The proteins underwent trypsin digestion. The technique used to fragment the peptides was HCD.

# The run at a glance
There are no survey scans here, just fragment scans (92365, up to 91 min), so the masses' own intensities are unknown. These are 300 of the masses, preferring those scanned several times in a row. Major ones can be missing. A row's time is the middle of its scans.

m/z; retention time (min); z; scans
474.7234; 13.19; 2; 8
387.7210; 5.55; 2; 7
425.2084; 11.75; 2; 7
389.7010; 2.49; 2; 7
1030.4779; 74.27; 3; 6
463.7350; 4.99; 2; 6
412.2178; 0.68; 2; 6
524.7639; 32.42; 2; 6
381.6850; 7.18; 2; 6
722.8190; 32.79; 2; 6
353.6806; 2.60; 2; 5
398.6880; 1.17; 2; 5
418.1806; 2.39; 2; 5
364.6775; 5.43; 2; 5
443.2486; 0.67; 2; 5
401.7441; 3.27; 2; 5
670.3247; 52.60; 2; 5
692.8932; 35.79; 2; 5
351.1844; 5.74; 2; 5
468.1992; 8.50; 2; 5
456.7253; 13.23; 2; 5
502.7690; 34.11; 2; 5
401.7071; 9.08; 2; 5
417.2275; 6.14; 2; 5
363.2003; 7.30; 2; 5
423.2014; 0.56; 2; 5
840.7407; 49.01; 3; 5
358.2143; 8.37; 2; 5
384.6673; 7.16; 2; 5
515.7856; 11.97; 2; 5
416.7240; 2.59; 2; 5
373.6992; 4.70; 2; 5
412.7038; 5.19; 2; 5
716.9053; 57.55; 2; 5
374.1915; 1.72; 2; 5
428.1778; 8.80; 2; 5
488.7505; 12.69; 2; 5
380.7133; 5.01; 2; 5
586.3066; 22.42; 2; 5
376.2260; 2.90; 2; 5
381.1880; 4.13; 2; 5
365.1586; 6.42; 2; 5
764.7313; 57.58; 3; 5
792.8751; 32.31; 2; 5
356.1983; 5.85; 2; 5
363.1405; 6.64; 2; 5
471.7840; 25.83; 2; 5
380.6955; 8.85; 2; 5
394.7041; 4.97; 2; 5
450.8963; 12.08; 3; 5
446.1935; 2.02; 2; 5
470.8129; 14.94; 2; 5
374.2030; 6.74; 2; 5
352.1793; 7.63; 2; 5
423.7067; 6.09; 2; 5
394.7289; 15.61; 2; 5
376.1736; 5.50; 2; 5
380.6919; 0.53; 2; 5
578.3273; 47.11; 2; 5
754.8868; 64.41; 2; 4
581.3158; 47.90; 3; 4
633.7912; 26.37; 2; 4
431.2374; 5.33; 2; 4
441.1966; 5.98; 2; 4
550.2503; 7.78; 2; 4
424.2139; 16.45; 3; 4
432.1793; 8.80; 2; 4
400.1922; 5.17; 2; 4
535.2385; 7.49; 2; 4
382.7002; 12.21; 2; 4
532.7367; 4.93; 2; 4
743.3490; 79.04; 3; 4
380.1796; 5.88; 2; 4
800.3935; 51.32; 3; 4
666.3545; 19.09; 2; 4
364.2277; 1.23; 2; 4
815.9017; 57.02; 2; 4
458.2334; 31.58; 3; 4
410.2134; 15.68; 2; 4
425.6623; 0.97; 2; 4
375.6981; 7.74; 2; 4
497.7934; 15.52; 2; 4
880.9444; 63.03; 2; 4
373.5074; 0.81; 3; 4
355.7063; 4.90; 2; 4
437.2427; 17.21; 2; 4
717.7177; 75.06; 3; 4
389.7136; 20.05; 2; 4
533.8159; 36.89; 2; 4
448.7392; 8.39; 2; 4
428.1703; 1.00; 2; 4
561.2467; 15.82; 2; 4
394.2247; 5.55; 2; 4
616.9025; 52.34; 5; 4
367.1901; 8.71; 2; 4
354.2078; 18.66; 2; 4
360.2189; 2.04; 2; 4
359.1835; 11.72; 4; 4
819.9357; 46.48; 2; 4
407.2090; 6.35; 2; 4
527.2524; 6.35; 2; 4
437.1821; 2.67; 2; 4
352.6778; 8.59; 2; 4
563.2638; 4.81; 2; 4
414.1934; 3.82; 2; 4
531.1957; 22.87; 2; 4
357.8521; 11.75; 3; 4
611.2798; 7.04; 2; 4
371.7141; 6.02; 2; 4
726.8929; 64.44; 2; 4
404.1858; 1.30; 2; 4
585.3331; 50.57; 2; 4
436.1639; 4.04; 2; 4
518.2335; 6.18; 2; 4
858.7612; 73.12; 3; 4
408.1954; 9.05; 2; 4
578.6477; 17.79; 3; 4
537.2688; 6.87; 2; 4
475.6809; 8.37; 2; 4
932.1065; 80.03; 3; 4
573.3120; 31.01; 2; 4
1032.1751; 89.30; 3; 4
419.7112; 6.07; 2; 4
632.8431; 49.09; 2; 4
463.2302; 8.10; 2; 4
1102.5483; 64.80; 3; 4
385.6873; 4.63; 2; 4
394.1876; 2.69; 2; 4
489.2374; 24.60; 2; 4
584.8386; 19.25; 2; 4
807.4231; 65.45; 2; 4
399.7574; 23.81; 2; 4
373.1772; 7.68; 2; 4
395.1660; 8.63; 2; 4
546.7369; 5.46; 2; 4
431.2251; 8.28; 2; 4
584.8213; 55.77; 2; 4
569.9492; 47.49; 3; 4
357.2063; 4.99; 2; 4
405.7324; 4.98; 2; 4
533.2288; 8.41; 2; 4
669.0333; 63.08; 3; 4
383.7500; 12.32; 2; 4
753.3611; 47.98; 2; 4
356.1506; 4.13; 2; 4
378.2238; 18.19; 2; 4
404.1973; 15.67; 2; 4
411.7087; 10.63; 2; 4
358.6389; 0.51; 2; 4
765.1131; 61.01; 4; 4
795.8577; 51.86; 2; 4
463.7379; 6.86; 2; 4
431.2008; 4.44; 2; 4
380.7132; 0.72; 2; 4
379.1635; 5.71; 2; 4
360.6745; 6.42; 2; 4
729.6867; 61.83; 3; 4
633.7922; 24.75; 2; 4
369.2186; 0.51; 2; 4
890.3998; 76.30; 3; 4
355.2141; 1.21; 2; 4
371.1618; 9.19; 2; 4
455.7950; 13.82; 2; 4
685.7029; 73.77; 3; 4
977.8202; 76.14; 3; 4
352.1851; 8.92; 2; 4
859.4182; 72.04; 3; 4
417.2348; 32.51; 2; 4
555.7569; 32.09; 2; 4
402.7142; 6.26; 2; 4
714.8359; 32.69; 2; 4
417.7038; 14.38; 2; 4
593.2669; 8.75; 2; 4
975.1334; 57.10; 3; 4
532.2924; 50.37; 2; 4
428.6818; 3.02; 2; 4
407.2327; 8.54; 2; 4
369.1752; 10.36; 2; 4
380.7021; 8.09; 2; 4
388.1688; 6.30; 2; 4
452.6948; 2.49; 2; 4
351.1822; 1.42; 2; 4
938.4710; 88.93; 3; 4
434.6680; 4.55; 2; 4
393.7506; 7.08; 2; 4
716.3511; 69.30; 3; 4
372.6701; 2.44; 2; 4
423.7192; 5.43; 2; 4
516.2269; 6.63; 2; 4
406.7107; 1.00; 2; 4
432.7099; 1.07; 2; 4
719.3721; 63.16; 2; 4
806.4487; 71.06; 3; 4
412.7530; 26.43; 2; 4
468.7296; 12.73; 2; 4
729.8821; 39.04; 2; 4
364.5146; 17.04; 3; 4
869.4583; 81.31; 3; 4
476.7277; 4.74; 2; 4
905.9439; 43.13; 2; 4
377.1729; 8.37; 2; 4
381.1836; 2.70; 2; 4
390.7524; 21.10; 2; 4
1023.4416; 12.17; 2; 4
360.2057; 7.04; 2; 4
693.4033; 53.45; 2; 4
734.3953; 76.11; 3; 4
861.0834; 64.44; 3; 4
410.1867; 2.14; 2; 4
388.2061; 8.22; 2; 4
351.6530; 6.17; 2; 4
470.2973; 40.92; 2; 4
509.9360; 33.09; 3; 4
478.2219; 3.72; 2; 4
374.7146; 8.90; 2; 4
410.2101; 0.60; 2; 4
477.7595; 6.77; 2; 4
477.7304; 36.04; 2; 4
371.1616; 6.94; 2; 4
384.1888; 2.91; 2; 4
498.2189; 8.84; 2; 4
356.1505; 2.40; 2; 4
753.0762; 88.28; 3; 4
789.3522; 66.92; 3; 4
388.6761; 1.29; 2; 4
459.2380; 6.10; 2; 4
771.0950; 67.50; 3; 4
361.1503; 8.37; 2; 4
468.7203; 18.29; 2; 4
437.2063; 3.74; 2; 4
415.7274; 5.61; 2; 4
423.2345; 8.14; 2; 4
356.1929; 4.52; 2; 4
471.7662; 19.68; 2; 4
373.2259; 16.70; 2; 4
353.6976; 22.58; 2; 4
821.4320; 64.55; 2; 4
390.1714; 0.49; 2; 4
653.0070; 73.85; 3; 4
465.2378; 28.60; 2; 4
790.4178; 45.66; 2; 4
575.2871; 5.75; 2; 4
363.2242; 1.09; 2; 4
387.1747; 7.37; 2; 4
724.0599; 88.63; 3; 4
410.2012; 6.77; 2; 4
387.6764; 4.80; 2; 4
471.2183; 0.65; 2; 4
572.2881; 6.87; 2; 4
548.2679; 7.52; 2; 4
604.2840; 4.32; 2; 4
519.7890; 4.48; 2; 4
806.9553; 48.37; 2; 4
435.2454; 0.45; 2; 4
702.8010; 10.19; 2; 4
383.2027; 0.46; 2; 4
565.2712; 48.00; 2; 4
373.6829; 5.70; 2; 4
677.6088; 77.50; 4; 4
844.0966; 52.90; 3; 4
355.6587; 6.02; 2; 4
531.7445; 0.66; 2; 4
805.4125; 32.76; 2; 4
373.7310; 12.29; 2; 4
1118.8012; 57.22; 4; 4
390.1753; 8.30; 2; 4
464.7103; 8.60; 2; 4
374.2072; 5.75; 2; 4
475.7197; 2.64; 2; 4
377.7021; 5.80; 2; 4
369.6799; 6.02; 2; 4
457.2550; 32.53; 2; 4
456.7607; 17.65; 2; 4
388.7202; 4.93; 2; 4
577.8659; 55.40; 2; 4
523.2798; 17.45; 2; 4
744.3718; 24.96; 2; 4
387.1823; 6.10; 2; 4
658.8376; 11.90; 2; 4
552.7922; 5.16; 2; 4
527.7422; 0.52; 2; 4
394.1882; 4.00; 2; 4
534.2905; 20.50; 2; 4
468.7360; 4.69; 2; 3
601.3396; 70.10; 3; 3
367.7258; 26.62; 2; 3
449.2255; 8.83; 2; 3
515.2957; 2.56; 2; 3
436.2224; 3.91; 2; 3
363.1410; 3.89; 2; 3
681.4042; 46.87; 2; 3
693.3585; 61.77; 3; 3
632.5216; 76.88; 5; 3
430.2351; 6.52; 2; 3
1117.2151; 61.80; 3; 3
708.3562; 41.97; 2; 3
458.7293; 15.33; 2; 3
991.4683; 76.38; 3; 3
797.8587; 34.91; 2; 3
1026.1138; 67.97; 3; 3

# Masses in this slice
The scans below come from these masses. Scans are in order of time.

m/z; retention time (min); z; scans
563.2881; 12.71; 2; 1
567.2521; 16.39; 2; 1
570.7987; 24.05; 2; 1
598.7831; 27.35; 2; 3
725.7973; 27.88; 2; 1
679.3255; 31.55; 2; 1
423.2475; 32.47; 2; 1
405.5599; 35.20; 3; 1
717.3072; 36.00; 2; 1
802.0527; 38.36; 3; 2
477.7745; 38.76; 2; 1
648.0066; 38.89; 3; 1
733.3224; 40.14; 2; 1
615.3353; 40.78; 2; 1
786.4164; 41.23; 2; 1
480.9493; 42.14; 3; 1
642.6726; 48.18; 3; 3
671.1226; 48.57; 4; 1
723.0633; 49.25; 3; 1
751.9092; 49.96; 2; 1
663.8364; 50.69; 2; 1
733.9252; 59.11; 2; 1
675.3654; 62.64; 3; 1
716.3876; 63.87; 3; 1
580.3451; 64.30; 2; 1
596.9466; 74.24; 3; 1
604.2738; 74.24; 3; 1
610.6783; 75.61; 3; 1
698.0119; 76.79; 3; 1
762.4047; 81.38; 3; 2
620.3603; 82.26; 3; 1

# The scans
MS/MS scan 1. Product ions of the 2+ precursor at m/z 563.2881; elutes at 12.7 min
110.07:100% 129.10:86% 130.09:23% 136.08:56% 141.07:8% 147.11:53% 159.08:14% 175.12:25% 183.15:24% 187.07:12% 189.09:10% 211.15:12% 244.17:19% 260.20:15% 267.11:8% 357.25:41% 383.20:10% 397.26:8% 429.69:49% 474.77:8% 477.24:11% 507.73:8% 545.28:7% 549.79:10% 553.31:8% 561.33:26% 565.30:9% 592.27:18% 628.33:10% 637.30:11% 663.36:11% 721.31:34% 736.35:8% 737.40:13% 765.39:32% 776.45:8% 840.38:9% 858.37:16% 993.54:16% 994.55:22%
Peptide call: GEYIEHHLK - high, 99%
Labelled peaks:
  147.11 y(1)
  260.20 y(2)
  397.26 y(3)
  663.36 y(5)
  776.45 y(6)
  187.07 b(2)
  592.27 b(5)
  129.10 y(1)-H2O
  130.09 y(1)-NH3
  159.08 a(2)
  110.07 immonium H
  136.08 immonium Y

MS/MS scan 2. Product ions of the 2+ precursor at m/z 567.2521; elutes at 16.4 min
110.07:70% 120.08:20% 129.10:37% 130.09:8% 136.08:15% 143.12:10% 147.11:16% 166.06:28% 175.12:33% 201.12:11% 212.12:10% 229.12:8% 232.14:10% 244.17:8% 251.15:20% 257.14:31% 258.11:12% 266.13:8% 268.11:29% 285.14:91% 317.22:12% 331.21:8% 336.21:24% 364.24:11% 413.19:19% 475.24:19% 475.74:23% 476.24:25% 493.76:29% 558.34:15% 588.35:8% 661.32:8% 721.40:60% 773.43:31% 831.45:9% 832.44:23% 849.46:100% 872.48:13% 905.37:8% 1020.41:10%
Peptide call: LDDEGDNIDK - fairly high, 90%
Labelled peaks:
  147.11 y(1)
  661.32 y(6)
  1020.41 y(9)
  229.12 b(2)
  129.10 y(1)-H2O
  130.09 y(1)-NH3
  201.12 a(2)

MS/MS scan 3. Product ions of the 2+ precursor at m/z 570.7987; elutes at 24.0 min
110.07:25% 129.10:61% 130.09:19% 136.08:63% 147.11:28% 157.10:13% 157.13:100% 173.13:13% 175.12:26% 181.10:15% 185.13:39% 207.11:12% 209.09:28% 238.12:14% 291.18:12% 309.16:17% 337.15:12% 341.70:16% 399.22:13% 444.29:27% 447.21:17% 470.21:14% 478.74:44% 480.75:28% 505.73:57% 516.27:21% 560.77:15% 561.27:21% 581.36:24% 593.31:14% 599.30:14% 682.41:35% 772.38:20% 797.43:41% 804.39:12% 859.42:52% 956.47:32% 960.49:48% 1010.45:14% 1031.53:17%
Peptide call: ALPSDNGPLEK - fairly high, 90%
Labelled peaks:
  147.11 y(1)
  772.38 y(7)
  859.42 y(8)
  956.47 y(9)
  478.74 y(9) 2+
  185.13 b(2)
  129.10 y(1)-H2O
  130.09 y(1)-NH3
  157.13 a(2)

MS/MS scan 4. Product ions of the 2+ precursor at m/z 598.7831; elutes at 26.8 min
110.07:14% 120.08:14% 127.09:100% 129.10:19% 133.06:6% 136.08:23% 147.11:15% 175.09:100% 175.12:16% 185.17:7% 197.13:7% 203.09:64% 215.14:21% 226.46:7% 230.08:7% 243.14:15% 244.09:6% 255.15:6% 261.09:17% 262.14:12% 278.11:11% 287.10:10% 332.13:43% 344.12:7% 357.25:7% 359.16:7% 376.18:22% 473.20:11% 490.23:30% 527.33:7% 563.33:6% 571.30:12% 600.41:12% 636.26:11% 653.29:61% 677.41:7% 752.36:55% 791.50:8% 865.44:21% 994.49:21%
Peptide call: AMEIVYNNDK - high, 99%
Labelled peaks:
  147.11 y(1)
  262.14 y(2)
  376.18 y(3)
  490.23 y(4)
  653.29 y(5)
  752.36 y(6)
  865.44 y(7)
  994.49 y(8)
  203.09 b(2)
  332.13 b(3)
  129.10 y(1)-H2O
  359.16 y(3)-NH3
  473.20 y(4)-NH3
  636.26 y(5)-NH3
  175.09 a(2)
  215.14 internal EI-CO
  230.08 internal ND
  243.14 internal EI
  261.09 internal ME
  278.11 internal YN
  344.12 internal NND
  136.08 immonium Y

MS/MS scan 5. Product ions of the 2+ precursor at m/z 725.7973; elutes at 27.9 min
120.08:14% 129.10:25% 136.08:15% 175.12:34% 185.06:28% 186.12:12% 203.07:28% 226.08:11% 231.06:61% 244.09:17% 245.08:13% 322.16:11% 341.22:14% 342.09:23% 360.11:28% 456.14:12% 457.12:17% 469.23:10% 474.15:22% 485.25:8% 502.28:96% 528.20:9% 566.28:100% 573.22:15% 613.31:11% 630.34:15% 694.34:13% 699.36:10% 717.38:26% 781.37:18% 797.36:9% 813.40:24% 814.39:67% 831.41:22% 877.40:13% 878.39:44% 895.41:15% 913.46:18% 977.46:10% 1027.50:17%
Peptide call: DDENVN[Ammonia-loss]SQPFM[Oxidation]R - medium, 75%; or none of these - very low, 25%
Labelled peaks:
  175.12 y(1)
  322.16 y(2)
  469.23 y(3)
  566.28 y(4)
  694.34 y(5)
  781.37 y(6)
  878.39 y(7)
  977.46 y(8)
  231.06 b(2)
  360.11 b(3)
  474.15 b(4)
  573.22 b(5)
  502.28 y(4)-CH4SO
  630.34 y(5)-CH4SO
  717.38 y(6)-CH4SO
  814.39 y(7)-CH4SO
  913.46 y(8)-CH4SO
  1027.50 y(9)-CH4SO
  342.09 b(3)-H2O
  456.14 b(4)-H2O
  457.12 b(4)-NH3
  203.07 a(2)
  185.06 internal N[Ammonia-loss]S
  226.08 internal EN-H2O
  244.09 internal EN
  245.08 internal DE
  120.08 immonium F

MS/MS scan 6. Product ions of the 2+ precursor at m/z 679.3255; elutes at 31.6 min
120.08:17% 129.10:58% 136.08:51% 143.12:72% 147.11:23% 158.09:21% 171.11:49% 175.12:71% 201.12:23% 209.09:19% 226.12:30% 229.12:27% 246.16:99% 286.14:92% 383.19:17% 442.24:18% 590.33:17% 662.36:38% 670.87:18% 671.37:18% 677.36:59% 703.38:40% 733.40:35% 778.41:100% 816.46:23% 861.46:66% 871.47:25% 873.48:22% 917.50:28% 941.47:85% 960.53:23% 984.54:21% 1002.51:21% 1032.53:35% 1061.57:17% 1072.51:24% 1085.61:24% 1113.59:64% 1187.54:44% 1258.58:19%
Peptide call: VADM[Oxidation]YTALQSSR - fairly high, 90%
Labelled peaks:
  175.12 y(1)
  590.33 y(5)
  1072.51 y(9)
  1187.54 y(10)
  1258.58 y(11)
  171.11 b(2)
  286.14 b(3)
  158.09 y(1)-NH3
  143.12 a(2)
  136.08 immonium Y

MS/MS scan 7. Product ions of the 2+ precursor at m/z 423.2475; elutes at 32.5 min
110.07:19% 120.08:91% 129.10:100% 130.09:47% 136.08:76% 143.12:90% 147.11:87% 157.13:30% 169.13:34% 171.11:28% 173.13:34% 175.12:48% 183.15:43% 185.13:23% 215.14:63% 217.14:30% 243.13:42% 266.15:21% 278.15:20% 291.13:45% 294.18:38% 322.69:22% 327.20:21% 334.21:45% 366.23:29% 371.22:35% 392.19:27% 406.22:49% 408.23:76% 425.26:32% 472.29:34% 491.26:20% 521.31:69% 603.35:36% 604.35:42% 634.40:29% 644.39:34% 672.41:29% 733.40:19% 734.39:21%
Peptide call: NPIINFK - high, 99%
Labelled peaks:
  147.11 y(1)
  294.18 y(2)
  408.23 y(3)
  521.31 y(4)
  634.40 y(5)
  366.23 y(6) 2+
  129.10 y(1)-H2O
  130.09 y(1)-NH3
  120.08 immonium F

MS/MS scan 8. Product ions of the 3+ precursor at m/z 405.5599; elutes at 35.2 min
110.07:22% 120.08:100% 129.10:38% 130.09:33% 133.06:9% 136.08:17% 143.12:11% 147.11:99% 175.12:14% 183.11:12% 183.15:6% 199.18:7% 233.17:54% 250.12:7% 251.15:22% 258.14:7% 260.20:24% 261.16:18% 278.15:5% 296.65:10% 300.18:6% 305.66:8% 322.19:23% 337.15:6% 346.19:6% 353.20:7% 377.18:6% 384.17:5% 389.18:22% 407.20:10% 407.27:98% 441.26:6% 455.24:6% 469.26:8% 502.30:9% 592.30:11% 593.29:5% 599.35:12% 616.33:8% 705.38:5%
Peptide call: LHAFFPLNQK - high, 99%
Labelled peaks:
  147.11 y(1)
  502.30 y(4)
  599.35 y(5)
  300.18 y(5) 2+
  251.15 b(2)
  322.19 b(3)
  469.26 b(4)
  616.33 b(5)
  129.10 y(1)-H2O
  130.09 y(1)-NH3
  258.14 y(2)-NH3
  441.26 a(4)
  110.07 immonium H
  120.08 immonium F

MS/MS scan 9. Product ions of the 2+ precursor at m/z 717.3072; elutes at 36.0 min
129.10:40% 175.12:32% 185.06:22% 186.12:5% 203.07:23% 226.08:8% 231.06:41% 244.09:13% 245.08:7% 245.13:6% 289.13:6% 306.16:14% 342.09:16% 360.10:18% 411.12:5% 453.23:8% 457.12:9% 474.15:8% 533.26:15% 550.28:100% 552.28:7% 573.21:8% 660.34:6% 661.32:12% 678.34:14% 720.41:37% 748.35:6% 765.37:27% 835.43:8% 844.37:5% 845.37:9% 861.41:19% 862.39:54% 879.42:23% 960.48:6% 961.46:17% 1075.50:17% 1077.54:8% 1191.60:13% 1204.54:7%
Peptide call: unidentified

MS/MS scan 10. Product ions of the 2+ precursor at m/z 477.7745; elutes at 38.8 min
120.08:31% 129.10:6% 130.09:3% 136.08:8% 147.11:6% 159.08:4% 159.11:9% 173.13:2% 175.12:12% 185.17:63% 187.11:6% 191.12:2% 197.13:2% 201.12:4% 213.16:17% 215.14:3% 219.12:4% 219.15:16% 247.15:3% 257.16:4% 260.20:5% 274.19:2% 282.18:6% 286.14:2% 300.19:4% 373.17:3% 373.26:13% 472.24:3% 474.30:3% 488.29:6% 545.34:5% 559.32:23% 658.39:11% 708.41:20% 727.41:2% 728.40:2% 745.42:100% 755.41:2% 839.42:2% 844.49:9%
Peptide call: FVYASLVR - high, 99%
Labelled peaks:
  175.12 y(1)
  274.19 y(2)
  474.30 y(4)
  545.34 y(5)
  708.41 y(6)
  247.15 b(2)
  257.16 y(2)-NH3
  219.15 a(2)
  282.18 internal SLV-H2O
  300.19 internal SLV
  120.08 immonium F
  136.08 immonium Y

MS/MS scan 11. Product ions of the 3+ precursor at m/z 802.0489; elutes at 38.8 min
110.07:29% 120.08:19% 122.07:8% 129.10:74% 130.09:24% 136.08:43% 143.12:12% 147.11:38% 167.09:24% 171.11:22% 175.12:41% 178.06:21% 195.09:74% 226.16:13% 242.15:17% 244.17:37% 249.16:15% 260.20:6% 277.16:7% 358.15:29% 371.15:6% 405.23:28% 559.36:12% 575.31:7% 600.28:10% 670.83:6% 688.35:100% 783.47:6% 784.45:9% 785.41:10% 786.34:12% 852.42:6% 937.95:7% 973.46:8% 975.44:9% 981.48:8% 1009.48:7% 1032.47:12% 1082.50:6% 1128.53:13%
Peptide call: LGAVDEQNRPQLLYEDDEGDK - low, 60%; or none of these - low, 40%
Labelled peaks:
  147.11 y(1)
  1032.47 y(17) 2+
  171.11 b(2)
  242.15 b(3)
  129.10 y(1)-H2O
  130.09 y(1)-NH3
  143.12 a(2)
  136.08 immonium Y

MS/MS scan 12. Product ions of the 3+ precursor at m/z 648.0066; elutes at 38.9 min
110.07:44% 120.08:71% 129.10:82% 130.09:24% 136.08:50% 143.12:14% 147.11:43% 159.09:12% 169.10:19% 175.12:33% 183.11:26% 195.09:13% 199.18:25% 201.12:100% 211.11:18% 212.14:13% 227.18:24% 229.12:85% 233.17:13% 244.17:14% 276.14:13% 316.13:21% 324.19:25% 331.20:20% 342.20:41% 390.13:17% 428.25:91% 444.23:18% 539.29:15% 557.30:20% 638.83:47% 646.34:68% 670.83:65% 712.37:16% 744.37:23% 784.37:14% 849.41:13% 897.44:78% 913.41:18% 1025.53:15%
Peptide call: EVLLFPAM[Oxidation]KPQDEPPSK - high, 99%
Labelled peaks:
  147.11 y(1)
  331.20 y(3)
  428.25 y(4)
  557.30 y(5)
  897.44 y(8)
  1025.53 y(9)
  670.83 y(12) 2+
  744.37 y(13) 2+
  229.12 b(2)
  342.20 b(3)
  129.10 y(1)-H2O
  130.09 y(1)-NH3
  539.29 y(5)-H2O
  638.83 y(12)-CH4SO 2+
  712.37 y(13)-CH4SO 2+
  211.11 b(2)-H2O
  324.19 b(3)-H2O
  201.12 a(2)
  169.10 internal PA
  199.18 internal LL-CO
  227.18 internal LL
  276.14 internal M[Oxidation]K
  316.13 internal PAM[Oxidation]
  444.23 internal PAM[Oxidation]K
  120.08 immonium F

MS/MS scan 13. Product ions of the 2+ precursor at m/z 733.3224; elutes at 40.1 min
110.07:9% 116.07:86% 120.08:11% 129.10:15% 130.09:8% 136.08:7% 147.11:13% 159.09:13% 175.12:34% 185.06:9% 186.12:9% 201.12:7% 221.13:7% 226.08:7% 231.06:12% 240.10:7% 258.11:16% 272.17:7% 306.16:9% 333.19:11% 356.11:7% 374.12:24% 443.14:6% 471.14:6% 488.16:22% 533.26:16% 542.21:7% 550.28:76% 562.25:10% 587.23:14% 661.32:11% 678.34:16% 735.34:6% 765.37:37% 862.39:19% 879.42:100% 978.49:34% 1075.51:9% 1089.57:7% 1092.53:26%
Peptide call: DDE[Methyl]NVNSQPFMR - medium, 75%; or D[Methyl]DENVNSQPFMR - very low, 5%; or DD[Methyl]ENVNSQPFMR - very low, 5%
Labelled peaks for the leading candidate:
  175.12 y(1)
  306.16 y(2)
  550.28 y(4)
  678.34 y(5)
  765.37 y(6)
  879.42 y(7)
  978.49 y(8)
  1092.53 y(9)
  231.06 b(2)
  374.12 b(3)
  488.16 b(4)
  587.23 b(5)
  533.26 y(4)-NH3
  661.32 y(5)-NH3
  862.39 y(7)-NH3
  1075.51 y(9)-NH3
  356.11 b(3)-H2O
  471.14 b(4)-NH3
  240.10 internal E[Methyl]N-H2O
  258.11 internal E[Methyl]N
  120.08 immonium F

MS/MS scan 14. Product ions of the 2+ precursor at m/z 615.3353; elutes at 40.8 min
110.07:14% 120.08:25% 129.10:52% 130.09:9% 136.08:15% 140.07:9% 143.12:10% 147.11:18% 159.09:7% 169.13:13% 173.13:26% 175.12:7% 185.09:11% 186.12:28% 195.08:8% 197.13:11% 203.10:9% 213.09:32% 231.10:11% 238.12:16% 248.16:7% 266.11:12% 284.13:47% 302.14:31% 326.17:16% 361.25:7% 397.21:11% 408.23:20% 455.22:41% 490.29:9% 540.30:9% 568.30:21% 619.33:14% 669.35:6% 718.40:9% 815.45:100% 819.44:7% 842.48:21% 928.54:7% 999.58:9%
Peptide call: ETALPVEEITK - high, 99%
Labelled peaks:
  147.11 y(1)
  248.16 y(2)
  361.25 y(3)
  490.29 y(4)
  619.33 y(5)
  718.40 y(6)
  815.45 y(7)
  408.23 y(7) 2+
  928.54 y(8)
  999.58 y(9)
  231.10 b(2)
  302.14 b(3)
  129.10 y(1)-H2O
  130.09 y(1)-NH3
  213.09 b(2)-H2O
  284.13 b(3)-H2O
  397.21 b(4)-H2O
  203.10 a(2)
  169.13 internal PV-CO
  197.13 internal PV
  326.17 internal PVE
  455.22 internal PVEE
  568.30 internal PVEEI
  669.35 internal PVEEIT

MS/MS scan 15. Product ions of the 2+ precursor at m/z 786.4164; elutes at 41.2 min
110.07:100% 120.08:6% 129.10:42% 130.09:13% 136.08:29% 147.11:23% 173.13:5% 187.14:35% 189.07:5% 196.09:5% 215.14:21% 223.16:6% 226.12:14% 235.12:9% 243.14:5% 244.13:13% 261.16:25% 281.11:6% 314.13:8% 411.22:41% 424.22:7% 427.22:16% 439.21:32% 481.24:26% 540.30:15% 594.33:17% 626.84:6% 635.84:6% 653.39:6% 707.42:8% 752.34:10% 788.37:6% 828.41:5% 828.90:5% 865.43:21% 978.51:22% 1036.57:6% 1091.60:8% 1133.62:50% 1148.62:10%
Peptide call: MGLHPSEIIIGYNK - high, 99%
Labelled peaks:
  147.11 y(1)
  261.16 y(2)
  424.22 y(3)
  481.24 y(4)
  594.33 y(5)
  707.42 y(6)
  1036.57 y(9)
  1133.62 y(10)
  635.84 y(11) 2+
  189.07 b(2)
  439.21 b(4)
  752.34 b(7)
  865.43 b(8)
  978.51 b(9)
  1091.60 b(10)
  1148.62 b(11)
  129.10 y(1)-H2O
  130.09 y(1)-NH3
  244.13 y(2)-NH3
  626.84 y(11)-H2O 2+
  411.22 a(4)
  235.12 internal HP
  314.13 internal PSE
  427.22 internal PSEI
  540.30 internal PSEII
  653.39 internal PSEIII
  110.07 immonium H
  136.08 immonium Y

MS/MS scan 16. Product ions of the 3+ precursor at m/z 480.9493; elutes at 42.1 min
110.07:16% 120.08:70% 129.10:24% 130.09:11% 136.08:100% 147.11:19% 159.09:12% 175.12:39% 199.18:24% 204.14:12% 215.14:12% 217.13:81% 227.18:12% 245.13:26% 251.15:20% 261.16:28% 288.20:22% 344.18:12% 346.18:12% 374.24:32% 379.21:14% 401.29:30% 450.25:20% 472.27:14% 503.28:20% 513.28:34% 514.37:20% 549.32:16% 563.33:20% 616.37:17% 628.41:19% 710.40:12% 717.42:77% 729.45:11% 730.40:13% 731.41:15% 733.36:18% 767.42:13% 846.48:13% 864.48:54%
Peptide call: LHQLGYTNLLLR - high, 99%
Labelled peaks:
  175.12 y(1)
  288.20 y(2)
  401.29 y(3)
  514.37 y(4)
  628.41 y(5)
  729.45 y(6)
  251.15 b(2)
  379.21 b(3)
  549.32 b(5)
  110.07 immonium H
  136.08 immonium Y

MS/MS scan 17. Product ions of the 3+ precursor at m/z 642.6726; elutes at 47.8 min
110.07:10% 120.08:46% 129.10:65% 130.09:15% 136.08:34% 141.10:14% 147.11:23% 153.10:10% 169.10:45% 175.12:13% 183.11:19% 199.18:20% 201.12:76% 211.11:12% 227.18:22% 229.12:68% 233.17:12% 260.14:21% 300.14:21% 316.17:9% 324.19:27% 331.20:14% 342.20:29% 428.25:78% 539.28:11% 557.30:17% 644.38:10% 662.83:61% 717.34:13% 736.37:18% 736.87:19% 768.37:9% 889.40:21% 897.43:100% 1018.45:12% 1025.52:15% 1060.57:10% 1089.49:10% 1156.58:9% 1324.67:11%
Compared with scan 12, this peptide measures about 16.00 Da lighter. Shared peaks include scan 12's b(2), b(3), y(1), y(3), y(4), y(5), y(8) and y(9). Moved by the same mass, divided by the ion's charge: scan 12's y(12) 2+ to 662.83, y(13) 2+ to 736.37.
Peptide call: EVLLFPAMKPQDEPPSK - high, 99%
Labelled peaks:
  147.11 y(1)
  331.20 y(3)
  428.25 y(4)
  557.30 y(5)
  897.43 y(8)
  1025.52 y(9)
  1156.58 y(10)
  1324.67 y(12)
  662.83 y(12) 2+
  736.37 y(13) 2+
  229.12 b(2)
  342.20 b(3)
  129.10 y(1)-H2O
  130.09 y(1)-NH3
  539.28 y(5)-H2O
  211.11 b(2)-H2O
  324.19 b(3)-H2O
  201.12 a(2)
  141.10 internal PA-CO
  169.10 internal PA
  199.18 internal LL-CO
  227.18 internal LL
  260.14 internal MK
  316.17 internal FPA
  120.08 immonium F
  736.87 y(13) 2+ isotope

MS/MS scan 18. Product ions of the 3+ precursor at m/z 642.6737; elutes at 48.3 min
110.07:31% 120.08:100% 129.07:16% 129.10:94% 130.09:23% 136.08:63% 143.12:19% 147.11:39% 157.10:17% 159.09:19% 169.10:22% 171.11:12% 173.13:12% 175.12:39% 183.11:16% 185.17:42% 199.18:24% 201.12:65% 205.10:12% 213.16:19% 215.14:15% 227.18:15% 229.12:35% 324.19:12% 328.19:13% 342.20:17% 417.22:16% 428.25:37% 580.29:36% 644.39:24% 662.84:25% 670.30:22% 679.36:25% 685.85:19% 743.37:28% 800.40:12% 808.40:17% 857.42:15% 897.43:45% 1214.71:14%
The same precursor as scan 17. The peaks in common include that scan's b(2), b(3), y(1), y(4), y(8) and y(12) 2+.
Peptide call: EVLLFPAMKPQDEPPSK - fairly high, 90%
Labelled peaks:
  147.11 y(1)
  428.25 y(4)
  897.43 y(8)
  662.84 y(12) 2+
  229.12 b(2)
  342.20 b(3)
  129.10 y(1)-H2O
  130.09 y(1)-NH3
  157.10 y(3)-H2O 2+
  324.19 b(3)-H2O
  201.12 a(2)
  120.08 immonium F

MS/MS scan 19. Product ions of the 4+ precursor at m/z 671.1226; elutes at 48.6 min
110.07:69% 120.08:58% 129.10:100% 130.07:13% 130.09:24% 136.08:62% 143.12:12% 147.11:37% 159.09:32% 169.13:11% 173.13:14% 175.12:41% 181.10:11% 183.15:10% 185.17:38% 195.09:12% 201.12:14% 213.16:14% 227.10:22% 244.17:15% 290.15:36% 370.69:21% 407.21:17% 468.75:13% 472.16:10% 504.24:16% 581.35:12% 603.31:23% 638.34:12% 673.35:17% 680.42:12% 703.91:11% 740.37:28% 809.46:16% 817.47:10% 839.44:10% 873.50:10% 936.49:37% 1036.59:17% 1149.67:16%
Peptide call: LRDPIVEQVVKEPEIPVHVVDDR - fairly high, 90%
Labelled peaks:
  175.12 y(1)
  290.15 y(2)
  504.24 y(4)
  603.31 y(5)
  740.37 y(6)
  370.69 y(6) 2+
  839.44 y(7)
  936.49 y(8)
  468.75 y(8) 2+
  638.34 y(11) 2+
  1149.67 b(10)
  703.91 b(12) 2+
  873.50 b(15) 2+
  110.07 immonium H

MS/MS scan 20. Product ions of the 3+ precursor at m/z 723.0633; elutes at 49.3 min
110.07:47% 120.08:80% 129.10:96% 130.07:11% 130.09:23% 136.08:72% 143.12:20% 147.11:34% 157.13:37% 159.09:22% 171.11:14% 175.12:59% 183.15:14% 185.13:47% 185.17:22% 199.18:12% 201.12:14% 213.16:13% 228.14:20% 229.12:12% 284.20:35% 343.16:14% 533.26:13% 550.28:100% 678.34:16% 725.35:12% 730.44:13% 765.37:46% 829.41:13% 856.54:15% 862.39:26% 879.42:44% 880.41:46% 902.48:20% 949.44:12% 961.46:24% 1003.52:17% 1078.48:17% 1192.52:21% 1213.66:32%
Peptide call: ALVILSENNPLTGDQGEIRK - fairly high, 90%
Labelled peaks:
  147.11 y(1)
  902.48 y(8)
  1003.52 y(9)
  1213.66 y(11)
  829.41 y(15) 2+
  185.13 b(2)
  284.20 b(3)
  129.10 y(1)-H2O
  130.09 y(1)-NH3
  157.13 a(2)

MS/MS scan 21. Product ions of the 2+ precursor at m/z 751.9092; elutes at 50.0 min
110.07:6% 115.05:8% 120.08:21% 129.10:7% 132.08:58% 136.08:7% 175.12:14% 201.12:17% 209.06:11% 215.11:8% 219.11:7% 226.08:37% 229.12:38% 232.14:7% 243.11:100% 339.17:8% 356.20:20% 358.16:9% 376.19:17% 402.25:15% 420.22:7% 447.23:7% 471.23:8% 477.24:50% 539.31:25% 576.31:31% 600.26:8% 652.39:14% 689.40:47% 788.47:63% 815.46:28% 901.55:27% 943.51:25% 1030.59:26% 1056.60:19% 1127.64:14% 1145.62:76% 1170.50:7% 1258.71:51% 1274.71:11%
Peptide call: VEFALQYIHGIGR - high, 99%
Labelled peaks:
  175.12 y(1)
  232.14 y(2)
  402.25 y(4)
  539.31 y(5)
  652.39 y(6)
  815.46 y(7)
  943.51 y(8)
  1056.60 y(9)
  1127.64 y(10)
  1274.71 y(11)
  229.12 b(2)
  376.19 b(3)
  447.23 b(4)
  215.11 y(2)-NH3
  201.12 a(2)
  110.07 immonium H
  120.08 immonium F
  136.08 immonium Y
Looks chimeric with: NQIDEIVLVGGSTR (2+, m/z 750.90): b(2) 243.11, b(3) 356.20, y(4) 420.22, y(5) 477.24, y(6) 576.31, b(5) 600.26, y(7) 689.40, y(8) 788.47, y(9) 901.55, y(10) 1030.59, y(11) 1145.62, y(12) 1258.71

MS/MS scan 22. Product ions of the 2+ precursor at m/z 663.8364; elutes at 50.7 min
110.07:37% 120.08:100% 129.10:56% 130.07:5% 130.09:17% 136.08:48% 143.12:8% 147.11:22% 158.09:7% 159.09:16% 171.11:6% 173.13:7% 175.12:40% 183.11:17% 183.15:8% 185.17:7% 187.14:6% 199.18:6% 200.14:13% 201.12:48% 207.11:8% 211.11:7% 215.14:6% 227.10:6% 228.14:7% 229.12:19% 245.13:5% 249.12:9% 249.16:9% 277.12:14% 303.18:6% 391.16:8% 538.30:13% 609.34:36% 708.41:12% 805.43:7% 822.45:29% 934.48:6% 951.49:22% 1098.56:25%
Peptide call: EVFENVASLYR - high, 99%
Labelled peaks:
  175.12 y(1)
  538.30 y(4)
  609.34 y(5)
  708.41 y(6)
  822.45 y(7)
  951.49 y(8)
  1098.56 y(9)
  229.12 b(2)
  158.09 y(1)-NH3
  805.43 y(7)-NH3
  934.48 y(8)-NH3
  211.11 b(2)-H2O
  201.12 a(2)
  143.12 internal VA-CO
  171.11 internal VA
  249.12 internal FE-CO
  277.12 internal FE
  391.16 internal FEN
  120.08 immonium F
  136.08 immonium Y

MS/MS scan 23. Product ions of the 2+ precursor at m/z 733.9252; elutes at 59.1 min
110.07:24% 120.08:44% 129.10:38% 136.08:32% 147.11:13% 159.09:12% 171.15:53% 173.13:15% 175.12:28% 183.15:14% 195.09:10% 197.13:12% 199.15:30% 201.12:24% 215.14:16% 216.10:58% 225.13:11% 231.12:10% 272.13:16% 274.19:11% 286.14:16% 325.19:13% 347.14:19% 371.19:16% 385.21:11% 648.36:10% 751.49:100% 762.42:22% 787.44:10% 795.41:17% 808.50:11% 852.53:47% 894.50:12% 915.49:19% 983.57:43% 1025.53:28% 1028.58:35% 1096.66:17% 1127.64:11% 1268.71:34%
Peptide call: VVGDLMTPAPLVVR - high, 99%
Labelled peaks:
  175.12 y(1)
  274.19 y(2)
  751.49 y(7)
  852.53 y(8)
  983.57 y(9)
  1096.66 y(10)
  1268.71 y(12)
  199.15 b(2)
  371.19 b(4)
  795.41 b(8)-H2O
  171.15 a(2)
  272.13 internal VGD
  286.14 internal GDL
  385.21 internal VGDL

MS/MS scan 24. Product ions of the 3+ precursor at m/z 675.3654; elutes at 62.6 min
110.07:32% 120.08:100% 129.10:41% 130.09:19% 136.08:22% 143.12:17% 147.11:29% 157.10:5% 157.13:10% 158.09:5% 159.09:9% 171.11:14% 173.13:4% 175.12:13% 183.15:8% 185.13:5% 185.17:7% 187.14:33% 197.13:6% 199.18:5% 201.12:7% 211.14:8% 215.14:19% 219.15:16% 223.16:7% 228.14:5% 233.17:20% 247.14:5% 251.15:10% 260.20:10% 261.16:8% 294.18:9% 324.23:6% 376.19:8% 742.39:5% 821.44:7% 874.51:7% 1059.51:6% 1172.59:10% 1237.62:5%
Peptide call: LFDLIHILTTDHETVTR - fairly high, 90%
Labelled peaks:
  175.12 y(1)
  742.39 y(6)
  1059.51 y(9)
  1172.59 y(10)
  261.16 b(2)
  376.19 b(3)
  158.09 y(1)-NH3
  233.17 a(2)
  110.07 immonium H
  120.08 immonium F

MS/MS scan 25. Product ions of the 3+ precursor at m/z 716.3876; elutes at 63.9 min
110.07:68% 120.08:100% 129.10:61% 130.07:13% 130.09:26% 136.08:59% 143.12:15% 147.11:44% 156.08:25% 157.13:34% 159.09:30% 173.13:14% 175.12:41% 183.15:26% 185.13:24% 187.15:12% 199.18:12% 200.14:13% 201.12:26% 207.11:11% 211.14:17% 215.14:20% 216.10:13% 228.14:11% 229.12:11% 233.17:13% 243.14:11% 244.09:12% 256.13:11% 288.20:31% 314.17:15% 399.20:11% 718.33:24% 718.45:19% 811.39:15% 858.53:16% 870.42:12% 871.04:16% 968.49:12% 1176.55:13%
Peptide call: NELNRPLLTLLDENIATAH - very low, 30%; or none of these - medium, 70%
Labelled peaks:
  156.08 y(1)
  399.20 y(4)
  244.09 b(2)
  216.10 a(2)
  110.07 immonium H

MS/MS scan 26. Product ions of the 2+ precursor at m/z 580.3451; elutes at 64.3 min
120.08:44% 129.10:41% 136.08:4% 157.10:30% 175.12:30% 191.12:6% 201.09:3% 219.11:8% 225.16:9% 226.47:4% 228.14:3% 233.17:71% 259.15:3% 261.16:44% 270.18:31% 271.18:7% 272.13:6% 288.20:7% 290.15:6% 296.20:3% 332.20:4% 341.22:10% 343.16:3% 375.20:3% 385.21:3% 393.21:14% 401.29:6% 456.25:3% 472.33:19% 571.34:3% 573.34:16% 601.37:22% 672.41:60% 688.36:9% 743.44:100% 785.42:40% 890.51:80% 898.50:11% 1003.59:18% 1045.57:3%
Peptide call: GVLFAAEALLR - high, 99%
Labelled peaks:
  175.12 y(1)
  288.20 y(2)
  401.29 y(3)
  472.33 y(4)
  601.37 y(5)
  672.41 y(6)
  743.44 y(7)
  890.51 y(8)
  1003.59 y(9)
  157.10 b(2)
  270.18 b(3)
  688.36 b(7)
  271.18 y(2)-NH3
  129.10 a(2)
  571.34 prec-H2O 2+
  191.12 internal FA-CO
  201.09 internal AE
  219.11 internal FA
  272.13 internal AAE
  332.20 internal LFA
  343.16 internal AAEA
  385.21 internal AEAL
  120.08 immonium F
Looks chimeric with: IFLPDGLLDR (2+, m/z 579.83): b(2) 261.16, y(2) 290.15, y(5) 573.34, y(7) 785.42, y(8) 898.50, y(9) 1045.57

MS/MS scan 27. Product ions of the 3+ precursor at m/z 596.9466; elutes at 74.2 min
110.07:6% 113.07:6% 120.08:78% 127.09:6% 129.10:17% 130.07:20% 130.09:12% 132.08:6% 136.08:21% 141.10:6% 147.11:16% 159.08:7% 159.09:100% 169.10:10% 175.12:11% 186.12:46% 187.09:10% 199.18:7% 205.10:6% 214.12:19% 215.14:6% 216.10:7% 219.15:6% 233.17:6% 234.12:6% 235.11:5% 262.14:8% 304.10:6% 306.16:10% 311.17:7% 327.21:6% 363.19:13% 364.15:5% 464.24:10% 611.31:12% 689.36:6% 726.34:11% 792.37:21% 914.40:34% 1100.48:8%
Peptide call: NVLTNFWGMDFTTDK - high, 99%
Labelled peaks:
  147.11 y(1)
  262.14 y(2)
  363.19 y(3)
  464.24 y(4)
  611.31 y(5)
  306.16 y(5) 2+
  726.34 y(6)
  914.40 y(8)
  1100.48 y(9)
  214.12 b(2)
  327.21 b(3)
  689.36 b(6)
  129.10 y(1)-H2O
  130.09 y(1)-NH3
  186.12 a(2)
  215.14 internal LT
  216.10 internal TN
  304.10 internal GMD
  364.15 internal DFT
  120.08 immonium F
  159.09 immonium W

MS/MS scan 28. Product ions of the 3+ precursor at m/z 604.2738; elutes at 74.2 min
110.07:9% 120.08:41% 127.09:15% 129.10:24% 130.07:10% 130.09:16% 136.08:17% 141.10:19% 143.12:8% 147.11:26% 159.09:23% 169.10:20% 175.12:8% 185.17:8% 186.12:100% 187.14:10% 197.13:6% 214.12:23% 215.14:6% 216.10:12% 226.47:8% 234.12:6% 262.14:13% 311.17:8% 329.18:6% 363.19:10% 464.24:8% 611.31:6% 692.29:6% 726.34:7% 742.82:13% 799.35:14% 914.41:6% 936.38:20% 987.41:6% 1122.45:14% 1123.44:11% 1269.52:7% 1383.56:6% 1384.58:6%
Against scan 27, the neutral mass is about 21.98 Da heavier. Shared peaks include that scan's b(2), y(1), y(2), y(3), y(4) and y(5). Shifted by that mass: that scan's y(8) to 936.38, y(9) to 1122.45.
Peptide call: NVLTNFWGMDFTTDK, carrying a sodium ion in place of a proton (+21.982 Da) at an undetermined site - fairly high, 90%
Labelled peaks:
  147.11 y(1)
  262.14 y(2)
  363.19 y(3)
  464.24 y(4)
  611.31 y(5)
  936.38 y(8)
  1122.45 y(9)
  1269.52 y(10)
  1383.56 y(11)
  692.29 y(11) 2+
  742.82 y(12) 2+
  799.35 y(13) 2+
  214.12 b(2)
  129.10 y(1)-H2O
  130.09 y(1)-NH3
  186.12 a(2)
  187.14 internal LT-CO
  197.13 internal LT-H2O
  215.14 internal LT
  216.10 internal TN
  311.17 internal LTN-H2O
  329.18 internal LTN
  120.08 immonium F
  159.09 immonium W

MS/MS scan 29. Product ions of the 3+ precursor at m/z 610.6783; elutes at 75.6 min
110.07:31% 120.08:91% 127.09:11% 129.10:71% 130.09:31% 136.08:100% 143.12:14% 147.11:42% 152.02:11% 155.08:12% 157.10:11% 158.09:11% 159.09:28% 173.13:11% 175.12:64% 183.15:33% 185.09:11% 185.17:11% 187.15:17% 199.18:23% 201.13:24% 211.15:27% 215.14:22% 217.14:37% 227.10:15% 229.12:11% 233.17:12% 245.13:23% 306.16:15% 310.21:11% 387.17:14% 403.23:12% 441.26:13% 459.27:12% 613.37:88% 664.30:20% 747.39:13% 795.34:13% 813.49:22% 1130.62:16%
Peptide call: MIITLQPGYSIPLLDR - fairly high, 90%
Labelled peaks:
  175.12 y(1)
  403.23 y(3)
  613.37 y(5)
  813.49 y(7)
  1130.62 y(10)
  245.13 b(2)
  459.27 b(4)
  158.09 y(1)-NH3
  441.26 b(4)-H2O
  217.14 a(2)
  136.08 immonium Y

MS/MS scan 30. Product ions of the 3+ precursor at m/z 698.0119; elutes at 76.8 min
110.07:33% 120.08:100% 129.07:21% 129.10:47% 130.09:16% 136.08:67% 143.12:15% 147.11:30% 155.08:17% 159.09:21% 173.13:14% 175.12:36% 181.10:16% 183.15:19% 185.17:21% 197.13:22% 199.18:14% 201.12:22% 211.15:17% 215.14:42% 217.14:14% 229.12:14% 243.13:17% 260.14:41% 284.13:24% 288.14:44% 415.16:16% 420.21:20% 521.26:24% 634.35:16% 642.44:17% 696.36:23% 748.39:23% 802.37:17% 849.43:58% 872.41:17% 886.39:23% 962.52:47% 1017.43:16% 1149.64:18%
Peptide call: TWIDSPGEMILTNLTTGDK - high, 99%
Labelled peaks:
  147.11 y(1)
  420.21 y(4)
  521.26 y(5)
  634.35 y(6)
  748.39 y(7)
  849.43 y(8)
  962.52 y(9)
  288.14 b(2)
  886.39 b(8)
  1017.43 b(9)
  129.10 y(1)-H2O
  130.09 y(1)-NH3
  260.14 a(2)
  284.13 internal PGE
  159.09 immonium W

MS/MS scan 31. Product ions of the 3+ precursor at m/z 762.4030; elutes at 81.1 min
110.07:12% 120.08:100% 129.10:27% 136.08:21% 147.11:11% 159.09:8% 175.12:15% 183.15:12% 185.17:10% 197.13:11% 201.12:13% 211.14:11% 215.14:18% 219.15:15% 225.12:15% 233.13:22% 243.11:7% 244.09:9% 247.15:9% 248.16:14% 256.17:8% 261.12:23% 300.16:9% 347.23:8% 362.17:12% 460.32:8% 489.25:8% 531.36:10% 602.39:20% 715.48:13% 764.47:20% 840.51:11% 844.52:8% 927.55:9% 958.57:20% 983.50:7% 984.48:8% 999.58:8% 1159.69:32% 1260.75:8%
Peptide call: VFNQFTEQFSVNELAALVTK - fairly high, 90%
Labelled peaks:
  147.11 y(1)
  248.16 y(2)
  347.23 y(3)
  460.32 y(4)
  531.36 y(5)
  602.39 y(6)
  715.48 y(7)
  844.52 y(8)
  958.57 y(9)
  247.15 b(2)
  489.25 b(4)
  129.10 y(1)-H2O
  219.15 a(2)
  201.12 internal VT
  243.11 internal NQ
  244.09 internal NE
  256.17 internal LAA
  120.08 immonium F

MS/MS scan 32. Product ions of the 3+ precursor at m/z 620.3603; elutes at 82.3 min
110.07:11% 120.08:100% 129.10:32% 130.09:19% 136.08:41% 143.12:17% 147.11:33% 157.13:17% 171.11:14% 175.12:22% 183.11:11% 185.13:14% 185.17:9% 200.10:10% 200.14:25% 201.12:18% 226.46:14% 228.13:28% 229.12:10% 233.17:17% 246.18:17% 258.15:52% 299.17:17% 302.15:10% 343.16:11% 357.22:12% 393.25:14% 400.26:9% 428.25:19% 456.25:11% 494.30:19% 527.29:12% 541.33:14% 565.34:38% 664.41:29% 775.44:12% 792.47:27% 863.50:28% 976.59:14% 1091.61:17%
Peptide call: SGLVALNLDLAQVATFVK - high, 99%
Labelled peaks:
  147.11 y(1)
  246.18 y(2)
  393.25 y(3)
  494.30 y(4)
  565.34 y(5)
  664.41 y(6)
  792.47 y(7)
  863.50 y(8)
  976.59 y(9)
  1091.61 y(10)
  258.15 b(3)
  357.22 b(4)
  428.25 b(5)
  541.33 b(6)
  129.10 y(1)-H2O
  130.09 y(1)-NH3
  775.44 y(7)-NH3
  400.26 a(5)
  143.12 internal GL-CO
  157.13 internal AL-CO
  171.11 internal GL
  185.13 internal AL
  200.10 internal AQ
  200.14 internal LN-CO
  201.12 internal LD-CO
  228.13 internal LN
  229.12 internal LD
  299.17 internal ALN
  343.16 internal NLD
  456.25 internal LNLD
  120.08 immonium F

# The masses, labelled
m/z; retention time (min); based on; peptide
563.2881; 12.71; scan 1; GEYIEHHLK
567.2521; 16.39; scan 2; LDDEGDNIDK
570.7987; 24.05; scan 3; ALPSDNGPLEK
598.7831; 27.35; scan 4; AMEIVYNNDK
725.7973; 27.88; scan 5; DDENVN[Ammonia-loss]SQPFM[Oxidation]R (uncertain)
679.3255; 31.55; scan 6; VADM[Oxidation]YTALQSSR
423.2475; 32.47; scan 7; NPIINFK
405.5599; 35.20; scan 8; LHAFFPLNQK
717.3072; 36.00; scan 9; unknown
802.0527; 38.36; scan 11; LGAVDEQNRPQLLYEDDEGDK (uncertain)
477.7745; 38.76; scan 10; FVYASLVR
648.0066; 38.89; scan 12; EVLLFPAM[Oxidation]KPQDEPPSK
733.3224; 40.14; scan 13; DDE[Methyl]NVNSQPFMR (site uncertain)
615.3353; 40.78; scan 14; ETALPVEEITK
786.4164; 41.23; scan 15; MGLHPSEIIIGYNK
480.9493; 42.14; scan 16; LHQLGYTNLLLR
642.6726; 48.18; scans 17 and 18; EVLLFPAMKPQDEPPSK
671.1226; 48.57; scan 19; LRDPIVEQVVKEPEIPVHVVDDR
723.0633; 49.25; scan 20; ALVILSENNPLTGDQGEIRK
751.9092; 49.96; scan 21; VEFALQYIHGIGR
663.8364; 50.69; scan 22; EVFENVASLYR
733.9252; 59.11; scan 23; VVGDLMTPAPLVVR
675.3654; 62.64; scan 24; LFDLIHILTTDHETVTR
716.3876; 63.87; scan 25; NELNRPLLTLLDENIATAH (only a guess)
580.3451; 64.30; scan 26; GVLFAAEALLR
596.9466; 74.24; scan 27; NVLTNFWGMDFTTDK
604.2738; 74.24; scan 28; NVLTNFWGMDFTTDK, carrying a sodium ion in place of a proton (+21.982 Da) at an undetermined site
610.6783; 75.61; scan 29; MIITLQPGYSIPLLDR
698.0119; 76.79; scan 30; TWIDSPGEMILTNLTTGDK
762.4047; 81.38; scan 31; VFNQFTEQFSVNELAALVTK
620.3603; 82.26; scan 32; SGLVALNLDLAQVATFVK